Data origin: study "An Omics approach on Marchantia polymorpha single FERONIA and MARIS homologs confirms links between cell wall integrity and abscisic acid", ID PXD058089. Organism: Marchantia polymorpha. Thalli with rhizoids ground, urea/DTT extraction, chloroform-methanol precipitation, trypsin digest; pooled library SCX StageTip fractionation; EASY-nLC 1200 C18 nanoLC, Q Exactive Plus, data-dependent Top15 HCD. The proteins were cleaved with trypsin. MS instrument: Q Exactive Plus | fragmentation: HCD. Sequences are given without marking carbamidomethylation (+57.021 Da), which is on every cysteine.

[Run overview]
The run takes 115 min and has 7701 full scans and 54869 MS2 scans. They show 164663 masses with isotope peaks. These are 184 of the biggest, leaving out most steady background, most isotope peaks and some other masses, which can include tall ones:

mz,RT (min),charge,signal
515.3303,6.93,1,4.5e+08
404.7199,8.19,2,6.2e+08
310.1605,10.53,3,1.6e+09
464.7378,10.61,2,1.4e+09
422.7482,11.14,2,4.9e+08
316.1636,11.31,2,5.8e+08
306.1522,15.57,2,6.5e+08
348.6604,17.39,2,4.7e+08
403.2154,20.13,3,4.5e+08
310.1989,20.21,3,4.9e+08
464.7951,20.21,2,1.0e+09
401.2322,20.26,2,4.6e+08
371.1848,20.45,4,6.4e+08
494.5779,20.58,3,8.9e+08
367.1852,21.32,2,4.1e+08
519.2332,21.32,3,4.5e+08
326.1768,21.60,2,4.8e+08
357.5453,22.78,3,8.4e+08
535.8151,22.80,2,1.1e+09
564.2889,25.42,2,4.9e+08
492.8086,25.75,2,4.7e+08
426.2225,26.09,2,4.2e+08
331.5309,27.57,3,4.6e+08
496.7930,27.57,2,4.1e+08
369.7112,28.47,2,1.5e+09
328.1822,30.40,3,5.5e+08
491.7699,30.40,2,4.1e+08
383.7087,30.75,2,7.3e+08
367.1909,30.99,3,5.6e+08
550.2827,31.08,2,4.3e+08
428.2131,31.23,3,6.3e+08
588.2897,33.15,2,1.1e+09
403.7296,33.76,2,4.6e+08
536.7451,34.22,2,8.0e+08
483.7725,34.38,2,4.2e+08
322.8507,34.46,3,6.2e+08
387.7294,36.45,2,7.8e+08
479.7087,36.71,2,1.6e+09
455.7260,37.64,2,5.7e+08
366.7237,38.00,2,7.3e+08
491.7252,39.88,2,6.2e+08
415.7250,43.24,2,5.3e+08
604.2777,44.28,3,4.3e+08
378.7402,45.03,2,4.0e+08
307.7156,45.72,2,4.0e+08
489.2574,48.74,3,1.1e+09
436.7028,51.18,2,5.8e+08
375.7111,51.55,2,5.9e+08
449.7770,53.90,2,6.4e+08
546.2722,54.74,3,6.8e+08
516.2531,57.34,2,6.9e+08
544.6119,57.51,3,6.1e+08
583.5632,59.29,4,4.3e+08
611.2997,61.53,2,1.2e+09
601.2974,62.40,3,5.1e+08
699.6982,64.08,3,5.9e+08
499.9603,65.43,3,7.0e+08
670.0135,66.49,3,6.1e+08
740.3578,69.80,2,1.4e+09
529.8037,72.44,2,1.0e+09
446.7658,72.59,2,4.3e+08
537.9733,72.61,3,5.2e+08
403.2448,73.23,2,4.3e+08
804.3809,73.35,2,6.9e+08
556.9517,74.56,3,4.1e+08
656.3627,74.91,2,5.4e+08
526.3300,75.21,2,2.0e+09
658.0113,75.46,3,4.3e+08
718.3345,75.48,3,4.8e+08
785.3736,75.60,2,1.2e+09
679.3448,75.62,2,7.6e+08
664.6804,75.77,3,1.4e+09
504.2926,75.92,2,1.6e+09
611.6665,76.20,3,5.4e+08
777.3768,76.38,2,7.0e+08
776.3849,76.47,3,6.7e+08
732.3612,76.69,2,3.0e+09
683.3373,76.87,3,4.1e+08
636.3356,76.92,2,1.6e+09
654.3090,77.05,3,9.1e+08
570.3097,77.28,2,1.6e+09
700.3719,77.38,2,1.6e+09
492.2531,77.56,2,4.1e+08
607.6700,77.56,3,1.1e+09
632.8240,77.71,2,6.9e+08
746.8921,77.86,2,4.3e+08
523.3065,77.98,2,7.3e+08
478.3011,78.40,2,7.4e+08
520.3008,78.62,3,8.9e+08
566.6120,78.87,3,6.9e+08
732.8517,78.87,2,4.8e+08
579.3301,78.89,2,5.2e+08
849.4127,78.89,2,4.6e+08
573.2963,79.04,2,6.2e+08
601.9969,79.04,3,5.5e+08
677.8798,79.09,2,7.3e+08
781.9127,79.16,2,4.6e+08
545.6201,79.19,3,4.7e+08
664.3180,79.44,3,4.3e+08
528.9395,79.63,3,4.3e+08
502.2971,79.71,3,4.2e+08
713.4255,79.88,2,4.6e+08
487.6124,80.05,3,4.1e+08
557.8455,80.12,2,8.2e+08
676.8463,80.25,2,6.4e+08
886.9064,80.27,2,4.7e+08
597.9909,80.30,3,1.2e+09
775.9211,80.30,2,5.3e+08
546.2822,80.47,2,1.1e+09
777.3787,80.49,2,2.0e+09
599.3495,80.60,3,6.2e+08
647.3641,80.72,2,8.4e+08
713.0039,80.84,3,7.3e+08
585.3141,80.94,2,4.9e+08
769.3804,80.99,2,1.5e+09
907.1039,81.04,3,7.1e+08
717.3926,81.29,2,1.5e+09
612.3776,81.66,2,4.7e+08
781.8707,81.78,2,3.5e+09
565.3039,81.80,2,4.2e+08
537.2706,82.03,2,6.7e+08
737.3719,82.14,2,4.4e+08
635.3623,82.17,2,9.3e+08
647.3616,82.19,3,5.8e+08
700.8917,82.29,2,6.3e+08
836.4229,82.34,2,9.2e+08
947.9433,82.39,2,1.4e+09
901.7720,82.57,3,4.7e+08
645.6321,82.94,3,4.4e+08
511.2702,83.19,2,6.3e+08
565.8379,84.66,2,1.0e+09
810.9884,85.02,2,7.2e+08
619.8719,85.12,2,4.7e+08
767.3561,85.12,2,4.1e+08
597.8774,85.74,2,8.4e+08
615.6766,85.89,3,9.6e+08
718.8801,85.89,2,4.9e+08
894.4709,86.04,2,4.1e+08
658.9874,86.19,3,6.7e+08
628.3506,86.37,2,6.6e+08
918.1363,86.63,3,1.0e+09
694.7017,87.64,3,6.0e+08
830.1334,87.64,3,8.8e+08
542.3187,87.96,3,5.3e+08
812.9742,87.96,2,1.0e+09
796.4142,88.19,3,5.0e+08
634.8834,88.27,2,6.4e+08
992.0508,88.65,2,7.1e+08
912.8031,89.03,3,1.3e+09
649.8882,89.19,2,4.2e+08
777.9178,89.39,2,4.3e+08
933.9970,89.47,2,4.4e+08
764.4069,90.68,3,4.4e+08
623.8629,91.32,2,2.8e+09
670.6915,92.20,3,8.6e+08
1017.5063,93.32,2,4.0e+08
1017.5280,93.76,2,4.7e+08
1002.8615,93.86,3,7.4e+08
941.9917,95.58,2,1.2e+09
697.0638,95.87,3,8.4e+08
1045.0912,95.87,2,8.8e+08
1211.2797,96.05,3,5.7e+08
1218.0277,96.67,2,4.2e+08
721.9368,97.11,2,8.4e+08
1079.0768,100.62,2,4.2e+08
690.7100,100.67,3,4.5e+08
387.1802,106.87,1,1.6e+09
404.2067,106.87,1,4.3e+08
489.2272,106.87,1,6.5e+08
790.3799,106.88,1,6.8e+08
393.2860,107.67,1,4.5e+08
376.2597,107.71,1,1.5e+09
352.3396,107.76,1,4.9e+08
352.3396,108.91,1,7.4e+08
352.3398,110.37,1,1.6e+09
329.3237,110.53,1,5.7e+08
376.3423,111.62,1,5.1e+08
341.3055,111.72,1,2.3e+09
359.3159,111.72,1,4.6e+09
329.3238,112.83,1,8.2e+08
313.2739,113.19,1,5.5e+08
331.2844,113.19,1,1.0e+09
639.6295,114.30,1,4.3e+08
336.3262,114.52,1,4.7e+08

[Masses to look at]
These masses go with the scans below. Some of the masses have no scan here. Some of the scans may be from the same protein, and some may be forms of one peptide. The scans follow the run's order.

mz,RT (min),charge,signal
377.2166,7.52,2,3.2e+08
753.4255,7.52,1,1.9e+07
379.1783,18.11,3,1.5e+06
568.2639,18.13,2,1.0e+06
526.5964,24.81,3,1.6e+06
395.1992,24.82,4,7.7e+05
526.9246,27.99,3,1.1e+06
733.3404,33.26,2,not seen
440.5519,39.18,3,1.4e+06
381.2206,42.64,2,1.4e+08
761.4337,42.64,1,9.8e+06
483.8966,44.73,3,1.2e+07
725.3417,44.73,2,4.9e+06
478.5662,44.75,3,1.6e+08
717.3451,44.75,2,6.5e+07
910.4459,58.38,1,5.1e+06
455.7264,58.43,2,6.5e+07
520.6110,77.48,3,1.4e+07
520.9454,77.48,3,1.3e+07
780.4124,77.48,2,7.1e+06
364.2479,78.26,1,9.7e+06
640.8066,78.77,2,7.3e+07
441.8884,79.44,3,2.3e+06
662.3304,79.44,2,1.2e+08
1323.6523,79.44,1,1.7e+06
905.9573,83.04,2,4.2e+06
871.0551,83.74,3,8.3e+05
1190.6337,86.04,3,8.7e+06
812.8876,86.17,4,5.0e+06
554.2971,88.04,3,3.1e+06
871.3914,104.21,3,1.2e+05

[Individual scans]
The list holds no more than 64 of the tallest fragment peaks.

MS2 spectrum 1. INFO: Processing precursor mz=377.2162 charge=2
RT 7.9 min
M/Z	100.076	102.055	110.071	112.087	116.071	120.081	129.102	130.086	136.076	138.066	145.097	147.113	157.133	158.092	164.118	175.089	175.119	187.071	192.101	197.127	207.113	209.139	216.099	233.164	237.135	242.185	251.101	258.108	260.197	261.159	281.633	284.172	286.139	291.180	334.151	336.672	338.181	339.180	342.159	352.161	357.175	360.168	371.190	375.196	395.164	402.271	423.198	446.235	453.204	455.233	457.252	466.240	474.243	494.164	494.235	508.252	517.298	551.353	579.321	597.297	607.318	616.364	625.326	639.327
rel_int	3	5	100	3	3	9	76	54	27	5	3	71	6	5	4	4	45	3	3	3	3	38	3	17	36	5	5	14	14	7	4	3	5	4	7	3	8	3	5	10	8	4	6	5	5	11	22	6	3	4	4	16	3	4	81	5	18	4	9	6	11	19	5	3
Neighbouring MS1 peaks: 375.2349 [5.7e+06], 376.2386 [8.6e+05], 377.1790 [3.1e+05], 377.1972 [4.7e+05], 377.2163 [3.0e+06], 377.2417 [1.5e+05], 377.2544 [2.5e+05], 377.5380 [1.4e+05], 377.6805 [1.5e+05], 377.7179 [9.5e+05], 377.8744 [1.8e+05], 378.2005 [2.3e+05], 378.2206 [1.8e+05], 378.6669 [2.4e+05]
Proposed peptides: {"HVDAAIK": "99%"}
What each peak is:
110.071 imm. H
129.102 y1-18
130.086 y1-17
147.113 y1
187.071 internal-DA
209.139 a2
237.135 b2
242.185 y2-18
258.108 internal-DAA
260.197 y2
286.139 internal-VDA
334.151 b3-18
352.161 b3
357.175 internal-VDAA
371.190 internal-DAAI
402.271 y4
423.198 b4
466.240 a5
494.235 b5
517.298 y5
579.321 a6
607.318 b6
616.364 y6

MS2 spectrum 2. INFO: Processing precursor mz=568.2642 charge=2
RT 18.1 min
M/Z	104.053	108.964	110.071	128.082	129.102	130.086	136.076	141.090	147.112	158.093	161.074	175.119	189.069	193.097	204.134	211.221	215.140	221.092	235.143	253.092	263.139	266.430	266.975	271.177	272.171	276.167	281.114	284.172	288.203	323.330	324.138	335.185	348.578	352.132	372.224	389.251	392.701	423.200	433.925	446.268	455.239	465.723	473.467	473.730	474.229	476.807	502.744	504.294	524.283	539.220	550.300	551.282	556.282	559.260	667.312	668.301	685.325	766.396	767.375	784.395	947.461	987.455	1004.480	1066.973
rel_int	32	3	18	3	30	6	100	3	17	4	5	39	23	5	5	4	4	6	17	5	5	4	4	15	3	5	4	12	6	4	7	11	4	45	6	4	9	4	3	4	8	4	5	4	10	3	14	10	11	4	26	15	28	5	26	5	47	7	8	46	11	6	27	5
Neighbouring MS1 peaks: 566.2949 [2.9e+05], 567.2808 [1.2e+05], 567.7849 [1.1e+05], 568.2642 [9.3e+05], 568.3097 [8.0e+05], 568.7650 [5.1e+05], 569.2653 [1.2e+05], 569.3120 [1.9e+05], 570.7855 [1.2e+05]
Proposed peptides: {"MGYVETGNHK": "99%"}
What each peak is:
104.053 imm. M
110.071 imm. H
129.102 y1-18
130.086 y1-17
136.076 imm. Y
147.112 y1
161.074 a2
189.069 b2
193.097 internal-GY-28
221.092 internal-GY
235.143 internal-YV-28
263.139 internal-YV
284.172 y2
324.138 a3
352.132 b3
392.701 y7(2+)
455.239 y4
465.723 y8-17(2+)
474.229 y8(2+)
502.744 y9(2+)
556.282 y5
559.260 precursor-18(2+)
667.312 y6-18
668.301 y6-17
685.325 y6
767.375 y7-17
784.395 y7
947.461 y8
987.455 y9-17
1004.480 y9

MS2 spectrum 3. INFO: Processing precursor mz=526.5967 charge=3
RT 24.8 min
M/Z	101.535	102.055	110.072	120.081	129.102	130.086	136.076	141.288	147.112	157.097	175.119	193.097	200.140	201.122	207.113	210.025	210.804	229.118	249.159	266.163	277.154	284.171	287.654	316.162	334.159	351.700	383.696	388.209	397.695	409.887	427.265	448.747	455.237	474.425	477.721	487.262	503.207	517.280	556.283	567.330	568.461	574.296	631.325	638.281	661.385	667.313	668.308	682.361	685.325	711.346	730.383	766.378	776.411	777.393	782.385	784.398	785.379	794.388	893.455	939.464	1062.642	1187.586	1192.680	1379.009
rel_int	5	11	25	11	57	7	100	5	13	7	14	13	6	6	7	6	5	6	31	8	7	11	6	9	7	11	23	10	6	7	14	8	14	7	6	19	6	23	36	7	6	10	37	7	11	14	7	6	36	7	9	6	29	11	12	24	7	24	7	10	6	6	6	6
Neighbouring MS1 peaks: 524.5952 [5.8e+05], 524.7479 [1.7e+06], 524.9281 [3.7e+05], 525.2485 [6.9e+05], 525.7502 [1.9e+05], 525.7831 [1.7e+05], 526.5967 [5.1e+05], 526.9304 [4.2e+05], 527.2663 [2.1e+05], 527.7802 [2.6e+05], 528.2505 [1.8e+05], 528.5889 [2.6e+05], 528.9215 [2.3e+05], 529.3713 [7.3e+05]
Relative to scan 2, this peptide measures about 442.25 Da heavier. Shared peaks include that scan's y1, y2, y4, y5, y6 and y7. Shifted by that mass: that scan's b2 to 631.325 (b6 here), b3 to 794.388 (b7 here).
Proposed peptides: {"KNIAM(+15.99)GYVETGNHK": "99%"}
What each peak is:
102.055 imm. E
110.072 imm. H
129.102 y1-18
130.086 y1-17
136.076 imm. Y
147.112 y1
201.122 internal-VE-28
229.118 internal-VE
266.163 y2-18
284.171 y2
287.654 b5(2+)
316.162 b6(2+)
334.159 y6-18(2+)
383.696 y7-18(2+)
397.695 b7(2+)
427.265 b4
455.237 y4
556.283 y5
574.296 b5
631.325 b6
667.313 y6-18
668.308 y6-17
685.325 y6
730.383 b7-64
766.378 y7-18
784.398 y7
794.388 b7
893.455 b8

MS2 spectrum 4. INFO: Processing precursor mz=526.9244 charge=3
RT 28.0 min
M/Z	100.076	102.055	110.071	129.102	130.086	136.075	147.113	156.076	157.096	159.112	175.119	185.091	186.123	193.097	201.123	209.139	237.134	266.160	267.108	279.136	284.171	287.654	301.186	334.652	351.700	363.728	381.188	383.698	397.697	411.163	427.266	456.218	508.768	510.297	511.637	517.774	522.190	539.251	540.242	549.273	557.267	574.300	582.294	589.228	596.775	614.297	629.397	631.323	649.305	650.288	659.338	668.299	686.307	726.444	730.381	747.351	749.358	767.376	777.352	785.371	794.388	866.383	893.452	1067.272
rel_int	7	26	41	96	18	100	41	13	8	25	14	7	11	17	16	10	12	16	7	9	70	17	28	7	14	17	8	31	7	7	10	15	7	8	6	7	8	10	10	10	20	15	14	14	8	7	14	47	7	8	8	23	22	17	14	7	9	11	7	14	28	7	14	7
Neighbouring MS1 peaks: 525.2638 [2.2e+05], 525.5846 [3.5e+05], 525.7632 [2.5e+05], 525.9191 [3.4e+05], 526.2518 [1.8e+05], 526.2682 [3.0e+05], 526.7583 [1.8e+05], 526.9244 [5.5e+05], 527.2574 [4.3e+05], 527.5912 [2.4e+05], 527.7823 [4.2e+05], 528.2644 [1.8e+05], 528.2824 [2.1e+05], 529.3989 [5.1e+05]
Against scan 3, the neutral mass is about 0.98 Da heavier. Shared peaks include that scan's b5, b5(2+), b6, b7, b7(2+), b8, y1 and y2. Shifted by that mass: that scan's y4 to 456.218, y5 to 557.267, y6 to 686.307, y7 to 785.371.
Proposed peptides: {"KNIAM(+15.99)GYVETGN(+0.98)HK": "98%"}
What each peak is:
102.055 imm. E
110.071 imm. H
129.102 y1-18
130.086 y1-17
136.075 imm. Y
147.113 y1
266.160 y2-18
279.136 y5(2+)
284.171 y2
287.654 b5(2+)
334.652 y6-18(2+)
381.188 y3-18
397.697 b7(2+)
411.163 internal-TGN(+0.98)H
427.266 b4
456.218 y4
539.251 y5-18
540.242 y5-17
557.267 y5
574.300 b5
614.297 b6-17
631.323 b6
668.299 y6-18
686.307 y6
777.352 b7-17
785.371 y7
794.388 b7
893.452 b8

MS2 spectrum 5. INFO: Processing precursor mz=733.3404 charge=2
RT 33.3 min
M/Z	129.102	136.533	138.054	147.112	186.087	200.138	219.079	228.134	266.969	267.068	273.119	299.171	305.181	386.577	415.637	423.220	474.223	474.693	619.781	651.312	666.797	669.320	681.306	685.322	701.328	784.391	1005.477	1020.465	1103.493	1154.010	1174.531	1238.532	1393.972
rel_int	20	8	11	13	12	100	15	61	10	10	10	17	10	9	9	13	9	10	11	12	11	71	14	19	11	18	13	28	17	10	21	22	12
Proposed peptides: no reliable match

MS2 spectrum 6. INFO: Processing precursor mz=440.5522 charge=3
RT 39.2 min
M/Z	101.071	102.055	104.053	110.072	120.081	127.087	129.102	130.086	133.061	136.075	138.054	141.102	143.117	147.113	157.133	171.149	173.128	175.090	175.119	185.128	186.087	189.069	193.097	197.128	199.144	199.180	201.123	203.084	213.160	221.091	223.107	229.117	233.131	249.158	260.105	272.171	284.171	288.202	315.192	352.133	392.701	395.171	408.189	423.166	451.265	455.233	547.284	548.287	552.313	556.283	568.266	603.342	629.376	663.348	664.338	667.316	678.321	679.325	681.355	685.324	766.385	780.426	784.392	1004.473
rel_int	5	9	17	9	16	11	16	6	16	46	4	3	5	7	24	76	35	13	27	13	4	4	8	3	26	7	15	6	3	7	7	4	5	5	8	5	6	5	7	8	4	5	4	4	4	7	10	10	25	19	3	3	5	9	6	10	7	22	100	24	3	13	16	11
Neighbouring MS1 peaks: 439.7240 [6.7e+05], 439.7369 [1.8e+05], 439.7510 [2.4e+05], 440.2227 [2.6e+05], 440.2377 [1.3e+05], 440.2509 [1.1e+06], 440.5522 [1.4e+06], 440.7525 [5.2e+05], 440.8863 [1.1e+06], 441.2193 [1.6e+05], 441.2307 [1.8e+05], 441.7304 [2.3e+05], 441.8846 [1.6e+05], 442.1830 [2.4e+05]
Relative to scan 2, this peptide measures about 184.12 Da heavier. The peaks in common include that scan's y1, y2, y4, y5, y6, y7, y7(2+) and y9.
Proposed peptides: {"IAMGYVETGNHK": "99%"}
What each peak is:
102.055 imm. E
104.053 imm. M
110.072 imm. H
129.102 y1-18
130.086 y1-17
136.075 imm. Y
147.113 y1
157.133 a2
185.128 b2
260.105 internal-AMG
284.171 y2
352.133 internal-MGY
392.701 y7(2+)
423.166 internal-AMGY
455.233 y4
556.283 y5
568.266 y10(2+)
667.316 y6-18
685.324 y6
766.385 y7-18
784.392 y7
1004.473 y9

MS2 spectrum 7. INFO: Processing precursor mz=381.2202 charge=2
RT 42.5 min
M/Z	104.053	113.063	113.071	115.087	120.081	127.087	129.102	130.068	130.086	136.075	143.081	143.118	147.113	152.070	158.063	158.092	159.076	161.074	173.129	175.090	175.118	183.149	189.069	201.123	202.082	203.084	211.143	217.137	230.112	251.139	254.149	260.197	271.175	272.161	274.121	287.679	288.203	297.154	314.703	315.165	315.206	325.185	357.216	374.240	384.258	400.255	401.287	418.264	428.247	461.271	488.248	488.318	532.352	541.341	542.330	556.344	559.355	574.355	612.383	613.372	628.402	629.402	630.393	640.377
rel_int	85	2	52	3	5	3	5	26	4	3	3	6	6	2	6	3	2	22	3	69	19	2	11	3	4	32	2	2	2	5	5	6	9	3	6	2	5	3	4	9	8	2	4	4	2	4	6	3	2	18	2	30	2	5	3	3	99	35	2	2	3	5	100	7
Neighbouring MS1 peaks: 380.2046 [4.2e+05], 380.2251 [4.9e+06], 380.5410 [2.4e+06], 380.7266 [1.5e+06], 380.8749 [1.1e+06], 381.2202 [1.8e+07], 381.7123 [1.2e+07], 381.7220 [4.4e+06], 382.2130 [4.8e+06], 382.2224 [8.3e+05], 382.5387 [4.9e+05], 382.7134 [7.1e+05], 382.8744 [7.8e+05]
Proposed peptides: {"MAASLLR": "99%"}
What each peak is:
104.053 imm. M
115.087 internal-AA-28
143.081 internal-AA
158.092 y1-17
159.076 internal-AS
173.129 internal-SL-28
175.090 a2
175.118 y1
201.123 internal-SL
203.084 b2
230.112 internal-AAS
254.149 internal-ASL-18
271.175 y2-17
272.161 internal-ASL
274.121 b3
288.203 y2
384.258 y3-17
401.287 y3
488.318 y4
541.341 y5-18
542.330 y5-17
559.355 y5
612.383 y6-18
630.393 y6

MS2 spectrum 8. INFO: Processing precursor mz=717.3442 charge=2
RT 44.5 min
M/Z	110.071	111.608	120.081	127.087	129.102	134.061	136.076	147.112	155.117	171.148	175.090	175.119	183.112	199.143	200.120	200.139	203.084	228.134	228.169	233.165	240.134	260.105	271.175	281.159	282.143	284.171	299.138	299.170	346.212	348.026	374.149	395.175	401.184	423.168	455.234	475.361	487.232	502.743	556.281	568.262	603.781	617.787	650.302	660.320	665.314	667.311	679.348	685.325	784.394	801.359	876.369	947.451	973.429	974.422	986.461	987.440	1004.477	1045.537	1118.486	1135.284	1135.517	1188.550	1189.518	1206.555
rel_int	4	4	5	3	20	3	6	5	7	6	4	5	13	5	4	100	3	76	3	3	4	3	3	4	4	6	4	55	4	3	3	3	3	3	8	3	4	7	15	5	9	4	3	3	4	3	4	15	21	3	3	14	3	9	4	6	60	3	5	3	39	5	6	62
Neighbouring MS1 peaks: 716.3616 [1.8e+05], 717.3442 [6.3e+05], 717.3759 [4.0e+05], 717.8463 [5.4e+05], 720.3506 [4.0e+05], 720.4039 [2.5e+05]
Relative to scan 6, the neutral mass is about 114.04 Da heavier. Recurring here: that scan's y1, y2, y4, y5, y6, y7, y9 and y10(2+). Moved by the same mass: scan 6's b2 to 299.170 (b3 here).
Proposed peptides: {"NIAMGYVETGNHK": "99%"}
What each peak is:
110.071 imm. H
129.102 y1-18
136.076 imm. Y
147.112 y1
175.090 internal-AM-28
200.139 a2
203.084 internal-AM
228.134 b2
260.105 internal-AMG
271.175 a3
281.159 b3-18
282.143 b3-17
284.171 y2
299.170 b3
423.168 internal-AMGY
455.234 y4
487.232 b5
502.743 y9(2+)
556.281 y5
568.262 y10(2+)
603.781 y11(2+)
660.320 y12(2+)
667.311 y6-18
685.325 y6
784.394 y7
947.451 y8
986.461 y9-18
1004.477 y9
1118.486 y10-17
1135.517 y10
1188.550 y11-18
1189.518 y11-17
1206.555 y11

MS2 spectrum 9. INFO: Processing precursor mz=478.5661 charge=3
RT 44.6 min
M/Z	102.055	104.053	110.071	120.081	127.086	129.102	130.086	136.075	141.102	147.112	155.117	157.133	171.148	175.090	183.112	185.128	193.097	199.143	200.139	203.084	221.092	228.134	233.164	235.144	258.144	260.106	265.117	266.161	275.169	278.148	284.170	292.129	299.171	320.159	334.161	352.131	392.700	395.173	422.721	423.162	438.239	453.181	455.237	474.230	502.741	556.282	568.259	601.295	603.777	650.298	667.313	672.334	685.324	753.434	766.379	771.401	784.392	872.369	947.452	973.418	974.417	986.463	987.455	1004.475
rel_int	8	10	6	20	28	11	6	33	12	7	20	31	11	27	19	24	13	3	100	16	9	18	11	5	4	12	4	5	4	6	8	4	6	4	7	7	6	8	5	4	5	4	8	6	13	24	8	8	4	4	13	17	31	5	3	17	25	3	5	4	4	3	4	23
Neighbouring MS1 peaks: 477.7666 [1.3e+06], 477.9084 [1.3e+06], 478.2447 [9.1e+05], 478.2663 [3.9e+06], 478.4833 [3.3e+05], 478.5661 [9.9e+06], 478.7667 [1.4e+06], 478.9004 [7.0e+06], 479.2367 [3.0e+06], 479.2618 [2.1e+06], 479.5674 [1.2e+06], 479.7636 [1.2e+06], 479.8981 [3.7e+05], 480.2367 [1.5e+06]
Same neutral mass as scan 8, in a different charge state and at about the same time. Recurring here: that scan's y5, y6, y7, y8, y9, y9(2+), y10(2+) and y11(2+).
Proposed peptides: {"NIAMGYVETGNHK": "99%"}
What each peak is:
102.055 imm. E
104.053 imm. M
110.071 imm. H
129.102 y1-18
130.086 y1-17
136.075 imm. Y
147.112 y1
157.133 internal-IA-28
175.090 internal-AM-28
185.128 internal-IA
193.097 internal-GY-28
200.139 a2
203.084 internal-AM
221.092 internal-GY
228.134 b2
260.106 internal-AMG
266.161 y2-18
284.170 y2
299.171 b3
320.159 internal-GYV
334.161 y6-18(2+)
352.131 internal-MGY
392.700 y7(2+)
455.237 y4
474.230 y8(2+)
502.741 y9(2+)
556.282 y5
568.259 y10(2+)
603.777 y11(2+)
650.298 b6
667.313 y6-18
685.324 y6
766.379 y7-18
784.392 y7
947.452 y8
986.463 y9-18
987.455 y9-17
1004.475 y9

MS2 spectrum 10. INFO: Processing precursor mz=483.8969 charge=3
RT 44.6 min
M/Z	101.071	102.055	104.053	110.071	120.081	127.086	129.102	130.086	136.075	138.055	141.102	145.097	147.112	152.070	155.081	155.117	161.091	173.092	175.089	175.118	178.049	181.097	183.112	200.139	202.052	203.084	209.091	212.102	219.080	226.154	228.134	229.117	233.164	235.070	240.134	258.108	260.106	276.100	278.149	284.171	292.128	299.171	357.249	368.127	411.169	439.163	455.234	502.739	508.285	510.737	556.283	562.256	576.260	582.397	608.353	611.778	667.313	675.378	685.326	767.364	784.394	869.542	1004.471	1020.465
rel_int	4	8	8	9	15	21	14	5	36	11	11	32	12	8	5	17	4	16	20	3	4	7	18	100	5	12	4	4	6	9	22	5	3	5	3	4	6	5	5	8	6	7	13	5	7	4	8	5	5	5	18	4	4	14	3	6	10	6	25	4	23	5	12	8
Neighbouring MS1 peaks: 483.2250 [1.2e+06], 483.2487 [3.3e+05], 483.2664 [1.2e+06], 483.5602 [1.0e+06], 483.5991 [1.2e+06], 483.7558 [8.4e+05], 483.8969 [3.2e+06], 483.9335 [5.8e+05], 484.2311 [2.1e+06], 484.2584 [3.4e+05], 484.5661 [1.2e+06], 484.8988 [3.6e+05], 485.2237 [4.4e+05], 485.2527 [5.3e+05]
Relative to scan 9, this peptide measures about 15.99 Da heavier. The peaks in common include that scan's y1, y2, y4, y5, y6, y7, y9 and y9(2+). Shifted by that mass, divided by the ion's charge: that scan's y10(2+) to 576.260, y11(2+) to 611.778.
Proposed peptides: {"NIAM(+15.99)GYVETGNHK": "99%"}
What each peak is:
102.055 imm. E
104.053 imm. M
110.071 imm. H
129.102 y1-18
130.086 y1-17
136.075 imm. Y
147.112 y1
200.139 a2
219.080 internal-AM(+15.99)
228.134 b2
229.117 internal-VE
276.100 internal-AM(+15.99)G
284.171 y2
299.171 b3
368.127 internal-M(+15.99)GY
439.163 internal-AM(+15.99)GY
455.234 y4
502.739 y9(2+)
556.283 y5
576.260 y10(2+)
611.778 y11(2+)
667.313 y6-18
685.326 y6
767.364 y7-17
784.394 y7
1004.471 y9

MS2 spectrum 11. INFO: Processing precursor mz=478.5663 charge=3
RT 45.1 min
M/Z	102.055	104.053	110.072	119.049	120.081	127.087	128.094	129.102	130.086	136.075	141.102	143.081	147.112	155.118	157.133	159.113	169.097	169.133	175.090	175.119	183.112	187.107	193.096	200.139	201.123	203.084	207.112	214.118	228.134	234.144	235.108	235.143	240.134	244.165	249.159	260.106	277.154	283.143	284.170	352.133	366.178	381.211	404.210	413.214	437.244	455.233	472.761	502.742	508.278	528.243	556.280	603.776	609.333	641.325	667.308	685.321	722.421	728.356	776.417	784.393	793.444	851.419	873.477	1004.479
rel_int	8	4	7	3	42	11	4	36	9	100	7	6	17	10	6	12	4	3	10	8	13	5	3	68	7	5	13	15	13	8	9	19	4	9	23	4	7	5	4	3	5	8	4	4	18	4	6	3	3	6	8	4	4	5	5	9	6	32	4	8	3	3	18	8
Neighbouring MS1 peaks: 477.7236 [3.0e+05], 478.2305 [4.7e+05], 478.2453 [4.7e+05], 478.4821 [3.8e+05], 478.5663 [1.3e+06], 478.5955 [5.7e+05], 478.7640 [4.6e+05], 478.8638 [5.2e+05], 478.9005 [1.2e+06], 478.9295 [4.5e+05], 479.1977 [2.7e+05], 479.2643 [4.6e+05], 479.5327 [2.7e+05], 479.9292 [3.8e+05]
The same precursor as scan 9. Shared peaks include that scan's y2, y4, y5, y6, y7, y9, y9(2+) and y11(2+).
Proposed peptides: {"NIAMGYVETGNHK": "99%"}
What each peak is:
102.055 imm. E
104.053 imm. M
110.072 imm. H
129.102 y1-18
130.086 y1-17
136.075 imm. Y
147.112 y1
200.139 a2
228.134 b2
260.106 internal-AMG
284.170 y2
352.133 internal-MGY
455.233 y4
502.742 y9(2+)
556.280 y5
603.776 y11(2+)
667.308 y6-18
685.321 y6
784.393 y7
1004.479 y9

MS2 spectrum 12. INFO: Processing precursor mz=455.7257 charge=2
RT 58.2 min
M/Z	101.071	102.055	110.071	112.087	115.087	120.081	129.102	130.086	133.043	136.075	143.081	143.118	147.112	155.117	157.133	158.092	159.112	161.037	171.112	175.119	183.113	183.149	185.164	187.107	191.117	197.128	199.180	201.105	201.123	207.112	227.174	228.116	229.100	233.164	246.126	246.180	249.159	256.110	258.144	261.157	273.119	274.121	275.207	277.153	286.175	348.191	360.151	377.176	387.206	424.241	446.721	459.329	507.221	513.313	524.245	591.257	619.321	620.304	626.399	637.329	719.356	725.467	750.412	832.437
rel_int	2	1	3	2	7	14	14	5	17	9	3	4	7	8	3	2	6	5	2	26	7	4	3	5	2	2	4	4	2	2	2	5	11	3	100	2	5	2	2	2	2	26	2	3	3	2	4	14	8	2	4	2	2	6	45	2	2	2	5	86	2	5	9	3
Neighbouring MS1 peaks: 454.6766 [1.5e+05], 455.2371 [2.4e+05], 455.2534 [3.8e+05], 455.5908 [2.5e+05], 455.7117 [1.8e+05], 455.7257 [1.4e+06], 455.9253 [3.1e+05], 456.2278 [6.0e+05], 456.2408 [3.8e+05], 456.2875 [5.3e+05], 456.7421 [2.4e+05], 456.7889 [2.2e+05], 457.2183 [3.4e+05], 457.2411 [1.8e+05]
Proposed peptides: {"CLLFSDR": "99%"}
What each peak is:
112.087 imm. R-17
120.081 imm. F
133.043 a1
158.092 y1-17
175.119 y1
199.180 internal-LL-28
227.174 internal-LL
233.164 internal-LF-28
246.126 a2
256.110 b2-18
261.157 internal-LF
273.119 y2-17
274.121 b2
348.191 internal-LFS
360.151 y3-17
377.176 y3
387.206 b3
446.721 precursor-18(2+)
507.221 y4-17
524.245 y4
619.321 y5-18
620.304 y5-17
637.329 y5
750.412 y6

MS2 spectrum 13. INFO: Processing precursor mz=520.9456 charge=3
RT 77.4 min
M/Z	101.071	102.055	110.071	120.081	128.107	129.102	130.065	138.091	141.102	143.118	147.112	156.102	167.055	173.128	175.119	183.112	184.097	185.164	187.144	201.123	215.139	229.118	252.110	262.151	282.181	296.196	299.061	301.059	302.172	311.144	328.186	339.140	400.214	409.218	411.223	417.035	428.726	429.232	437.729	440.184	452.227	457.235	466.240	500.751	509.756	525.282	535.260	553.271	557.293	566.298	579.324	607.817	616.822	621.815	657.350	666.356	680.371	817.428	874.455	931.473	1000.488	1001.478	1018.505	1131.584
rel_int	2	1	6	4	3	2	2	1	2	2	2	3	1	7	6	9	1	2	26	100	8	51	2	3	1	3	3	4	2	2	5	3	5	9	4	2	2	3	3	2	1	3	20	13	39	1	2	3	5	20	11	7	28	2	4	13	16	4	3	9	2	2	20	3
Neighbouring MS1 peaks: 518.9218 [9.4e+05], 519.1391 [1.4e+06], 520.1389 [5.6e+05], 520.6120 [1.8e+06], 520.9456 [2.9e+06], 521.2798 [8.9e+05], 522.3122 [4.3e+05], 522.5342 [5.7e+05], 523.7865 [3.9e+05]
Proposed peptides: {"DLVTLSGGHTLGFSR via the M+1 peak": "99%"}
What each peak is:
110.071 imm. H
120.081 imm. F
175.119 y1
187.144 internal-TL-28
201.123 a2
215.139 internal-TL
229.118 b2
252.110 internal-GGH
262.151 y2
302.172 internal-TLS
328.186 b3
339.140 internal-SGGH
400.214 y7-18(2+)
409.218 y3
411.223 b4-18
428.726 y8-18(2+)
429.232 b4
437.729 y8(2+)
457.235 y9-18(2+)
466.240 y4
500.751 y10-18(2+)
509.756 y10(2+)
557.293 y11-18(2+)
566.298 y11(2+)
579.324 y5
607.817 y12-18(2+)
616.822 y12(2+)
657.350 y13-18(2+)
666.356 y13(2+)
680.371 y6
817.428 y7
874.455 y8
931.473 y9
1000.488 y10-18
1001.478 y10-17
1018.505 y10
1131.584 y11

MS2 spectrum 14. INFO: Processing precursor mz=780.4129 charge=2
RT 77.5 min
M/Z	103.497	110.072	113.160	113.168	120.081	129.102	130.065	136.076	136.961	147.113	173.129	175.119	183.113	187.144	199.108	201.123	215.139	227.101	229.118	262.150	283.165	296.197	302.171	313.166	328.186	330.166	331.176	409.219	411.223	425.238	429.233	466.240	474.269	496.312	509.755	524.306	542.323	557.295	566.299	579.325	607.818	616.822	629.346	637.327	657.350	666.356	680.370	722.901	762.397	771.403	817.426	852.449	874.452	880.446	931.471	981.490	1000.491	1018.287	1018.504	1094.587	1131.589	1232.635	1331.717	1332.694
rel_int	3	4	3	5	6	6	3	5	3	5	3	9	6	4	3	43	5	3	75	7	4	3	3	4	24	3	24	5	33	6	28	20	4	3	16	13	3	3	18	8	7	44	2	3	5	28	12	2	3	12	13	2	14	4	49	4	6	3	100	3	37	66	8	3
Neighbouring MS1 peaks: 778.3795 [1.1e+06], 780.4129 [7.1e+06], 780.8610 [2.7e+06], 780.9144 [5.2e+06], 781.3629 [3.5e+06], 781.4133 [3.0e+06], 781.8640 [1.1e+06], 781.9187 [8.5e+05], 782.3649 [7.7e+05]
Proposed peptides: {"DLVTLSGGHTLGFSR": "99%"}
What each peak is:
110.072 imm. H
120.081 imm. F
175.119 y1
187.144 internal-TL-28
201.123 a2
215.139 internal-TL
229.118 b2
262.150 y2
302.171 internal-TLS
328.186 b3
409.219 y3
411.223 b4-18
429.233 b4
466.240 y4
509.755 y10(2+)
524.306 b5-18
542.323 b5
557.295 y11-18(2+)
566.299 y11(2+)
579.325 y5
607.818 y12-18(2+)
616.822 y12(2+)
629.346 b6
657.350 y13-18(2+)
666.356 y13(2+)
680.370 y6
722.901 y14(2+)
771.403 precursor-18(2+)
817.426 y7
874.452 y8
880.446 b9
931.471 y9
981.490 b10
1000.491 y10-18
1018.504 y10
1094.587 b11
1131.589 y11
1232.635 y12

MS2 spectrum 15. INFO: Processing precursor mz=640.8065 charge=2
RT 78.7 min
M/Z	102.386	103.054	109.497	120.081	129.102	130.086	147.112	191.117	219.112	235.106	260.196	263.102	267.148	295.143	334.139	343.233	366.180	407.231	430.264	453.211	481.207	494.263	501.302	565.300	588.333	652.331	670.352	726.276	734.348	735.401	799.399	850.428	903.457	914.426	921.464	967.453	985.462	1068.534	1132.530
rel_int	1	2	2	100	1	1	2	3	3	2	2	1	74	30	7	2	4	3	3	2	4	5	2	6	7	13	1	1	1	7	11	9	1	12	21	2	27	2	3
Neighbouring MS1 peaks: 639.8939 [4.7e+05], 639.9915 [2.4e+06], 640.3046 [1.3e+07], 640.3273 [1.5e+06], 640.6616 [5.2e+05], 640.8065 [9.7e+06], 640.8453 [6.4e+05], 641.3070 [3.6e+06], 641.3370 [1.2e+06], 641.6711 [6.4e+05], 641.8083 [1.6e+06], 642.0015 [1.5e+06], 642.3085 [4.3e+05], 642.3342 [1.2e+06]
Proposed peptides: {"FFADFSASM(+15.99)IK via the M+1 peak": "99%"}
What each peak is:
120.081 imm. F
129.102 y1-18
130.086 y1-17
147.112 y1
191.117 internal-FA-28
219.112 internal-FA
235.106 internal-FS
260.196 y2
263.102 internal-DF
267.148 a2
295.143 b2
334.139 internal-FAD
343.233 y3-64
366.180 b3
407.231 y3
430.264 y4-64
453.211 a4
481.207 b4
494.263 y4
501.302 y5-64
565.300 y5
588.333 y6-64
652.331 y6
735.401 y7-64
799.399 y7
850.428 y8-64
914.426 y8
921.464 y9-64
967.453 y9-18
985.462 y9
1068.534 y10-64
1132.530 y10

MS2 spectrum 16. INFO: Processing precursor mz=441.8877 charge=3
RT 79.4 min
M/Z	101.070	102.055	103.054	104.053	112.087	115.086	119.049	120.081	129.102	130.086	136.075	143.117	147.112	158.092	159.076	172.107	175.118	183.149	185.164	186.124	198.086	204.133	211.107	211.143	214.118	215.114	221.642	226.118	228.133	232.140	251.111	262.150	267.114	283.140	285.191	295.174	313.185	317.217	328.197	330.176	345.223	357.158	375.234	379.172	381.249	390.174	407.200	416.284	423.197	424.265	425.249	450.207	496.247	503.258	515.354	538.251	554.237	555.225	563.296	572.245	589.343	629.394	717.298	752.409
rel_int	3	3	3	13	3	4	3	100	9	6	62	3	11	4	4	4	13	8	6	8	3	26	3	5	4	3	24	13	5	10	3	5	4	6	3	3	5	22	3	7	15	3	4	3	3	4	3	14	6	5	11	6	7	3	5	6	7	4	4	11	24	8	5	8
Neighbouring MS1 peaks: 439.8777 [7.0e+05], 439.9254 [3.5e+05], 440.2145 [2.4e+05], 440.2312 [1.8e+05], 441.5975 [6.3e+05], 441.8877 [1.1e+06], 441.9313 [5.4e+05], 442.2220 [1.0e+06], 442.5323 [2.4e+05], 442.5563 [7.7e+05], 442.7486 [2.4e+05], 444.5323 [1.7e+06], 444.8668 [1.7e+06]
Proposed peptides: {"TGGPQMYFPLGR": "99%"}
What each peak is:
101.070 imm. Q
104.053 imm. M
112.087 imm. R-17
120.081 imm. F
136.075 imm. Y
158.092 y1-17
159.076 b2
175.118 y1
183.149 internal-PL-28
198.086 b3-18
211.143 internal-PL
215.114 y2-17
221.642 y4(2+)
226.118 internal-PQ
232.140 y2
283.140 internal-GPQ
295.174 y5(2+)
328.197 y3-17
345.223 y3
357.158 internal-PQM
423.197 b5-18
424.265 y4-18
425.249 y4-17
554.237 b6-18
555.225 b6-17
572.245 b6
589.343 y5
717.298 b7-18
752.409 y6

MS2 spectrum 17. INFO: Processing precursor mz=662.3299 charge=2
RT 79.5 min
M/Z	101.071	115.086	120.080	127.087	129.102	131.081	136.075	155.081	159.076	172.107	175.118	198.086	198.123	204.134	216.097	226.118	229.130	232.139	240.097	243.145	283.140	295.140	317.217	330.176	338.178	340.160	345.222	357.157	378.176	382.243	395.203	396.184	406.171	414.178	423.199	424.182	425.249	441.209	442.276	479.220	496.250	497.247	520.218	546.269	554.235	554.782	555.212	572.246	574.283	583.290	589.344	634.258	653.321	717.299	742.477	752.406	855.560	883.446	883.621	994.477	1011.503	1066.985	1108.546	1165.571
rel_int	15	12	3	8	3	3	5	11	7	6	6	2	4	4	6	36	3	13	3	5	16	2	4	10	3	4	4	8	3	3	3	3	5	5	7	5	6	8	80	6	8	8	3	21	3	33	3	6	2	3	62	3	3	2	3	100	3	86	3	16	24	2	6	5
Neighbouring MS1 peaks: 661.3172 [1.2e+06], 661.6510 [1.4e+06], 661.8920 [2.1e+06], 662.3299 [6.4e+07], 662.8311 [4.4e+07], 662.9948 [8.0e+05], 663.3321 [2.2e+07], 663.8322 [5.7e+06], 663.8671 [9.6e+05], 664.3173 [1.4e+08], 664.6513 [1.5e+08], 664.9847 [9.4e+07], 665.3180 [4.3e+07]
Same neutral mass as scan 16, at another charge and at about the same time. Shared peaks include that scan's b2, b6, y1, y2, y3, y5 and y6.
Proposed peptides: {"TGGPQMYFPLGR": "99%"}
What each peak is:
101.071 imm. Q
120.080 imm. F
127.087 internal-GP-28
131.081 a2
136.075 imm. Y
155.081 internal-GP
159.076 b2
175.118 y1
198.086 b3-18
198.123 internal-PQ-28
216.097 b3
226.118 internal-PQ
232.139 y2
283.140 internal-GPQ
295.140 b4-18
340.160 internal-GGPQ
345.222 y3
357.157 internal-PQM
414.178 internal-GPQM
423.199 b5-18
424.182 b5-17
425.249 y4-17
441.209 b5
442.276 y4
520.218 internal-PQMY
546.269 y9-17(2+)
554.235 b6-18
554.782 y9(2+)
572.246 b6
583.290 y10(2+)
589.344 y5
653.321 precursor-18(2+)
717.299 b7-18
752.406 y6
883.446 y7
994.477 y8-17
1011.503 y8
1108.546 y9
1165.571 y10

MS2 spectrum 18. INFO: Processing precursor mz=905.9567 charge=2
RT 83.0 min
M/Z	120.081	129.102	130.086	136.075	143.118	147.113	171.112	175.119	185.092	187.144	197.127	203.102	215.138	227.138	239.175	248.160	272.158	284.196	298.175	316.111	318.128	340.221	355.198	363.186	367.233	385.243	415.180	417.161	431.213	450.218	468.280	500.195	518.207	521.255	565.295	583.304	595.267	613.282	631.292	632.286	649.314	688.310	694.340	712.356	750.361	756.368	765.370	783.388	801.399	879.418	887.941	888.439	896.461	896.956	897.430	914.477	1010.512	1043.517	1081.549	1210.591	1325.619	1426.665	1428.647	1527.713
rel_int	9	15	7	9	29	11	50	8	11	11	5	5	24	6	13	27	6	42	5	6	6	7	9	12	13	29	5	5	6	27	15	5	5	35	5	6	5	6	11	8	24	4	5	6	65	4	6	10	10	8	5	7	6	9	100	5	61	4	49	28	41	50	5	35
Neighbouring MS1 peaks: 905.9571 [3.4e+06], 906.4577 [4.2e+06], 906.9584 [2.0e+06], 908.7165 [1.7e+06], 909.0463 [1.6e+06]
Proposed peptides: {"GLLTTDEALFTQASDTK": "99%"}
What each peak is:
120.081 imm. F
129.102 y1-18
130.086 y1-17
143.118 a2
147.113 y1
171.112 b2
185.092 internal-TT-18
187.144 internal-LT-28
197.127 internal-LT-18
203.102 internal-TT
215.138 internal-LT
248.160 y2
284.196 b3
316.111 internal-DEA
318.128 internal-TTD
363.186 y3
367.233 b4-18
385.243 b4
417.161 internal-TDEA
431.213 internal-LTTD
450.218 y4
468.280 b5-18
521.255 y5
583.304 b6-18
632.286 y6-17
649.314 y6
712.356 b7-18
750.361 y7
783.388 b8-18
801.399 b8
879.418 y8-18
896.461 b9-18
896.956 precursor-18(2+)
897.430 y8
914.477 b9
1010.512 y9
1081.549 y10
1210.591 y11
1325.619 y12
1426.665 y13
1527.713 y14

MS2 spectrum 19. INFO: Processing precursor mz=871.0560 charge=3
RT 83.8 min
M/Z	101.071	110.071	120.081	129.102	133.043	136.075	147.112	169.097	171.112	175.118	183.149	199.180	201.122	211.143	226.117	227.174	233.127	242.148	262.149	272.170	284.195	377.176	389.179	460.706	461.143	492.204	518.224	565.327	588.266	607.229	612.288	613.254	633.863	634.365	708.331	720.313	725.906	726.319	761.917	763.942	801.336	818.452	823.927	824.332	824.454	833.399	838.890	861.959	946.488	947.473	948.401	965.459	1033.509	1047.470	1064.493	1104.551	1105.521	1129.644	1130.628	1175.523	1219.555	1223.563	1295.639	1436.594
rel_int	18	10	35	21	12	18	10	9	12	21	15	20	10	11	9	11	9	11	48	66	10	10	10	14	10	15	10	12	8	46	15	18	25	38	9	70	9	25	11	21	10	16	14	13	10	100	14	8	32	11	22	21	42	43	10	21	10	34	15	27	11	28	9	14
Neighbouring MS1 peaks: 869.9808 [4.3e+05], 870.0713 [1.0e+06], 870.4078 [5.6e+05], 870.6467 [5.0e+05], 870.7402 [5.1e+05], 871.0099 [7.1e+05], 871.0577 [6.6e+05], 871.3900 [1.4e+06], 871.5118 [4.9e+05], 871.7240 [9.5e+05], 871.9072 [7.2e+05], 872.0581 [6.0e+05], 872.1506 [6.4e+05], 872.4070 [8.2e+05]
Proposed peptides: {"LQFHDCFVQGCDASILLDDDSR": "99%"}
What each peak is:
101.071 imm. Q
110.071 imm. H
120.081 imm. F
133.043 imm. C(cam)
175.118 y1
199.180 internal-IL-28
201.122 internal-SI
227.174 internal-IL
242.148 b2
262.149 y2
377.176 y3
461.143 internal-QGCD
492.204 y4
588.266 b9(2+)
607.229 y5
720.313 y6
801.336 b6
824.332 b14-18(2+)
833.399 y7
946.488 y8
948.401 b7
1033.509 y9
1047.470 b8
1104.551 y10
1175.523 b9

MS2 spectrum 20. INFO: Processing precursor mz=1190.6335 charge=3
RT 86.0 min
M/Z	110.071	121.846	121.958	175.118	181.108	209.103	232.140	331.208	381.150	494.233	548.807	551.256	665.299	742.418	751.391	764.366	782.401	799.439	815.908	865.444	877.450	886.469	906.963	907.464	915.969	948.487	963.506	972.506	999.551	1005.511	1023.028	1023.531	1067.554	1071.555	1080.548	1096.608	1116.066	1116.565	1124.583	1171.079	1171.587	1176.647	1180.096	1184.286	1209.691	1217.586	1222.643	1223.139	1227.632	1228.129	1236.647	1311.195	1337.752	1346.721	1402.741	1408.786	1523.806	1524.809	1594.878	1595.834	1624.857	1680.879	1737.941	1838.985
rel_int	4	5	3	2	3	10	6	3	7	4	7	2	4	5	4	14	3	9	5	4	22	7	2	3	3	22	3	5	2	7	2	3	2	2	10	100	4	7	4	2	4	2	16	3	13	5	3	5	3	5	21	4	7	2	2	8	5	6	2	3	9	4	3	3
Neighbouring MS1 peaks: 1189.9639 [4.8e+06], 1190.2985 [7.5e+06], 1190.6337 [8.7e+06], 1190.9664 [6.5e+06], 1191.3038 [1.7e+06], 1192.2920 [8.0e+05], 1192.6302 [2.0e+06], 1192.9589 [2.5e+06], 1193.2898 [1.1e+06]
Proposed peptides: unknown

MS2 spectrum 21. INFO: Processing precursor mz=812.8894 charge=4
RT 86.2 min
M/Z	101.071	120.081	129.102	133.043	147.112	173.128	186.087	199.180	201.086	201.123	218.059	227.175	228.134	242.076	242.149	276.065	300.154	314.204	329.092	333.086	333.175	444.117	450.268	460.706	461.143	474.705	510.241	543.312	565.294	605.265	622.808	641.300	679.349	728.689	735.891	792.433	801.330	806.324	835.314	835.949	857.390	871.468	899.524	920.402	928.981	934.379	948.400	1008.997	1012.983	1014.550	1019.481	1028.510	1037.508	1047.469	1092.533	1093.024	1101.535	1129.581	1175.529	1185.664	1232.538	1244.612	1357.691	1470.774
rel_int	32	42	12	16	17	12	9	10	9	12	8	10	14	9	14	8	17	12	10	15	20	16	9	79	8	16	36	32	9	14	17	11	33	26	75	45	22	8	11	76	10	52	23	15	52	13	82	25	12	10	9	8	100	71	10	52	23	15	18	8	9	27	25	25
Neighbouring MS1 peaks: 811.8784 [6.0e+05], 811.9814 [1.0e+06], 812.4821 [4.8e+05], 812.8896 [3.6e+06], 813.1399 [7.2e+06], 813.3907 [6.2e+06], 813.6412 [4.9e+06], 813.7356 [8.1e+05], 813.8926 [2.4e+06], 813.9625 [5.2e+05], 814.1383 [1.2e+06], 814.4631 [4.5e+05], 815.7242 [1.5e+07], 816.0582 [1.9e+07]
Against scan 19, this peptide measures about 637.38 Da heavier. Recurring here: that scan's b2, b6, b7, b8 and b9. Shifted by that mass: that scan's y2 to 899.524 (y8 here), y3 to 1014.550 (y9 here), y4 to 1129.581 (y10 here), y5 to 1244.612 (y11 here), y6 to 1357.691 (y12 here).
Proposed peptides: {"LQFHDCFVQGCDASILLDDDSRLPLGEK": "99%"}
What each peak is:
101.071 imm. Q
120.081 imm. F
129.102 y1-18
133.043 imm. C(cam)
147.112 y1
173.128 internal-SI-28
186.087 internal-QG
199.180 internal-IL-28
201.123 internal-SI
218.059 internal-GC
227.175 internal-IL
228.134 internal-VQ
242.149 b2
276.065 internal-DC
300.154 internal-LGE
314.204 internal-SIL
333.086 internal-GCD
333.175 y3
450.268 y8(2+)
461.143 internal-QGCD
474.705 b7(2+)
543.312 y5
565.294 y10(2+)
622.808 y11(2+)
641.300 b5
679.349 y12(2+)
735.891 y13(2+)
792.433 y14(2+)
801.330 b6
835.949 y15(2+)
871.468 y16(2+)
899.524 y8
920.402 a7
928.981 y17(2+)
948.400 b7
1008.997 y18(2+)
1014.550 y9
1028.510 y19-18(2+)
1037.508 y19(2+)
1047.469 b8
1092.533 y20-18(2+)
1093.024 y20-17(2+)
1101.535 y20(2+)
1129.581 y10
1175.529 b9
1232.538 b10
1244.612 y11
1357.691 y12
1470.774 y13

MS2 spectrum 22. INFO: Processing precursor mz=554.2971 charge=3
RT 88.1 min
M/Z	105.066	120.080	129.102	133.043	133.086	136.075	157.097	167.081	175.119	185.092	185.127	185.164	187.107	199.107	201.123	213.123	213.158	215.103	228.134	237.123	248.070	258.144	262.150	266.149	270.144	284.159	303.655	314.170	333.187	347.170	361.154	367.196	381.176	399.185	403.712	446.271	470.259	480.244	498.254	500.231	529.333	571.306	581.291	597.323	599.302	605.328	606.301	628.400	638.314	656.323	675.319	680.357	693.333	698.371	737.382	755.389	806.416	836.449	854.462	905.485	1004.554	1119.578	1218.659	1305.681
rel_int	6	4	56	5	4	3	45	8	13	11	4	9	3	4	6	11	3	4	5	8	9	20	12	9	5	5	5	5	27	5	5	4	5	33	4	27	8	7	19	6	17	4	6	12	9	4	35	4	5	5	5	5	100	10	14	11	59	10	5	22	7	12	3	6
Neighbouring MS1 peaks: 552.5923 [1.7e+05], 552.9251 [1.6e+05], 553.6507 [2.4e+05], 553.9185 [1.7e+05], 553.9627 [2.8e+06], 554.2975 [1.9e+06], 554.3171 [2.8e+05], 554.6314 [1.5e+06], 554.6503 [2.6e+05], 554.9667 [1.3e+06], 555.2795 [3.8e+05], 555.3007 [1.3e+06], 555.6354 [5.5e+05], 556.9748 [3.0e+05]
Proposed peptides: unidentified

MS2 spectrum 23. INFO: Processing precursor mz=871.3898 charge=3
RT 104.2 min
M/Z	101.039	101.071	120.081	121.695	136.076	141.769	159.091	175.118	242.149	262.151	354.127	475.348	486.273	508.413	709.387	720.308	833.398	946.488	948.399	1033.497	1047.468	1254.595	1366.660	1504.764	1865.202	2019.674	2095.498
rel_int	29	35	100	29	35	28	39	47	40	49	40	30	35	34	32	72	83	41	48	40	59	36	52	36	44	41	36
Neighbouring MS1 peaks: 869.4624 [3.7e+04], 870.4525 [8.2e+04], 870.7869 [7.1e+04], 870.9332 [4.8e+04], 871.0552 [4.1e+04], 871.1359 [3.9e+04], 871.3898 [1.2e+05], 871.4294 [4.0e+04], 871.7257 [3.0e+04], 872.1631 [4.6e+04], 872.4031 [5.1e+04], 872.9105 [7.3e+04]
Proposed peptides: {"LQFHDCFVQGCDASILLDDDSR via the M+1 peak": "90%"}
What each peak is:
101.071 imm. Q
120.081 imm. F
175.118 y1
242.149 b2
262.151 y2
720.308 y6
833.398 y7
946.488 y8
948.399 b7
1047.468 b8

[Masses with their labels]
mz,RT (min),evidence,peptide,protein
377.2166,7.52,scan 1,HVDAAIK,Peroxidase (A0A176WD29)
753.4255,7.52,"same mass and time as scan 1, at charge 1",HVDAAIK,Peroxidase (A0A176WD29)
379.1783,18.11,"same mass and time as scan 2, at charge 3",MGYVETGNHK,"Aminomethyltransferase, mitochondrial (A0A176WBQ4)"
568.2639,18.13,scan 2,MGYVETGNHK,"Aminomethyltransferase, mitochondrial (A0A176WBQ4)"
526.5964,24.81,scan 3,KNIAM(+15.99)GYVETGNHK,"Aminomethyltransferase, mitochondrial (A0A176WBQ4)"
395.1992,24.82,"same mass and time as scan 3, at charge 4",KNIAM(+15.99)GYVETGNHK,"Aminomethyltransferase, mitochondrial (A0A176WBQ4)"
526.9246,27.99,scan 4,KNIAM(+15.99)GYVETGN(+0.98)HK,"Aminomethyltransferase, mitochondrial (A0A176WBQ4)"
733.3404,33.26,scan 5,no label,-
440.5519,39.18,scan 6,IAMGYVETGNHK,"Aminomethyltransferase, mitochondrial (A0A176WBQ4)"
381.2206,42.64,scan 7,MAASLLR,Peroxidase (A0A176WD29)
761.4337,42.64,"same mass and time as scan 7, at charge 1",MAASLLR,Peroxidase (A0A176WD29)
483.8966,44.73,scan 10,NIAM(+15.99)GYVETGNHK,"Aminomethyltransferase, mitochondrial (A0A176WBQ4)"
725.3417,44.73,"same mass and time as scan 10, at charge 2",NIAM(+15.99)GYVETGNHK,"Aminomethyltransferase, mitochondrial (A0A176WBQ4)"
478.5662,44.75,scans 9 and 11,NIAMGYVETGNHK,"Aminomethyltransferase, mitochondrial (A0A176WBQ4)"
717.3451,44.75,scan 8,NIAMGYVETGNHK,"Aminomethyltransferase, mitochondrial (A0A176WBQ4)"
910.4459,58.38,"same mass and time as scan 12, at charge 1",CLLFSDR,Peroxidase (A0A176WD29)
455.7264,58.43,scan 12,CLLFSDR,Peroxidase (A0A176WD29)
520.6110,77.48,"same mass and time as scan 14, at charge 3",DLVTLSGGHTLGFSR,Peroxidase (A0A176WD29)
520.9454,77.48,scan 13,DLVTLSGGHTLGFSR via the M+1 peak,Peroxidase (A0A176WD29)
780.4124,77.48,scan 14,DLVTLSGGHTLGFSR,Peroxidase (A0A176WD29)
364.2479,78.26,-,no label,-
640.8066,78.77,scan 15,FFADFSASM(+15.99)IK via the M+1 peak,Peroxidase (A0A176WD29)
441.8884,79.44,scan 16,TGGPQMYFPLGR,Peroxidase (A0A176WD29)
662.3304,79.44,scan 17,TGGPQMYFPLGR,Peroxidase (A0A176WD29)
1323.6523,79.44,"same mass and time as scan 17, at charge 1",TGGPQMYFPLGR,Peroxidase (A0A176WD29)
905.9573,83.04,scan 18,GLLTTDEALFTQASDTK,Peroxidase (A0A176WD29)
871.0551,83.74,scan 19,LQFHDCFVQGCDASILLDDDSR,Peroxidase (A0A176WD29)
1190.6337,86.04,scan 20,no label,-
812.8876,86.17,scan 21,LQFHDCFVQGCDASILLDDDSRLPLGEK,Peroxidase (A0A176WD29)
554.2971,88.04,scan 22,no label,-
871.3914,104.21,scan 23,LQFHDCFVQGCDASILLDDDSR via the M+1 peak,Peroxidase (A0A176WD29)

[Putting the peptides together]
- Scans 1, 7, 12, 13, 14, 15, 16, 17, 18, 19, 21 and 23: 9 peptides of Peroxidase (AXG93_2956s1350, A0A176WD29). These scans cover residues 52-58, 63-97, 144-155, 193-214, 272-288 and 301-311 of its 348 residues.
- Scans 2, 3, 4, 6, 8, 9, 10 and 11: 4 peptides of Aminomethyltransferase, mitochondrial (AXG93_1474s1190, A0A176WBQ4). These scans cover residues 790-803 of its 835 residues.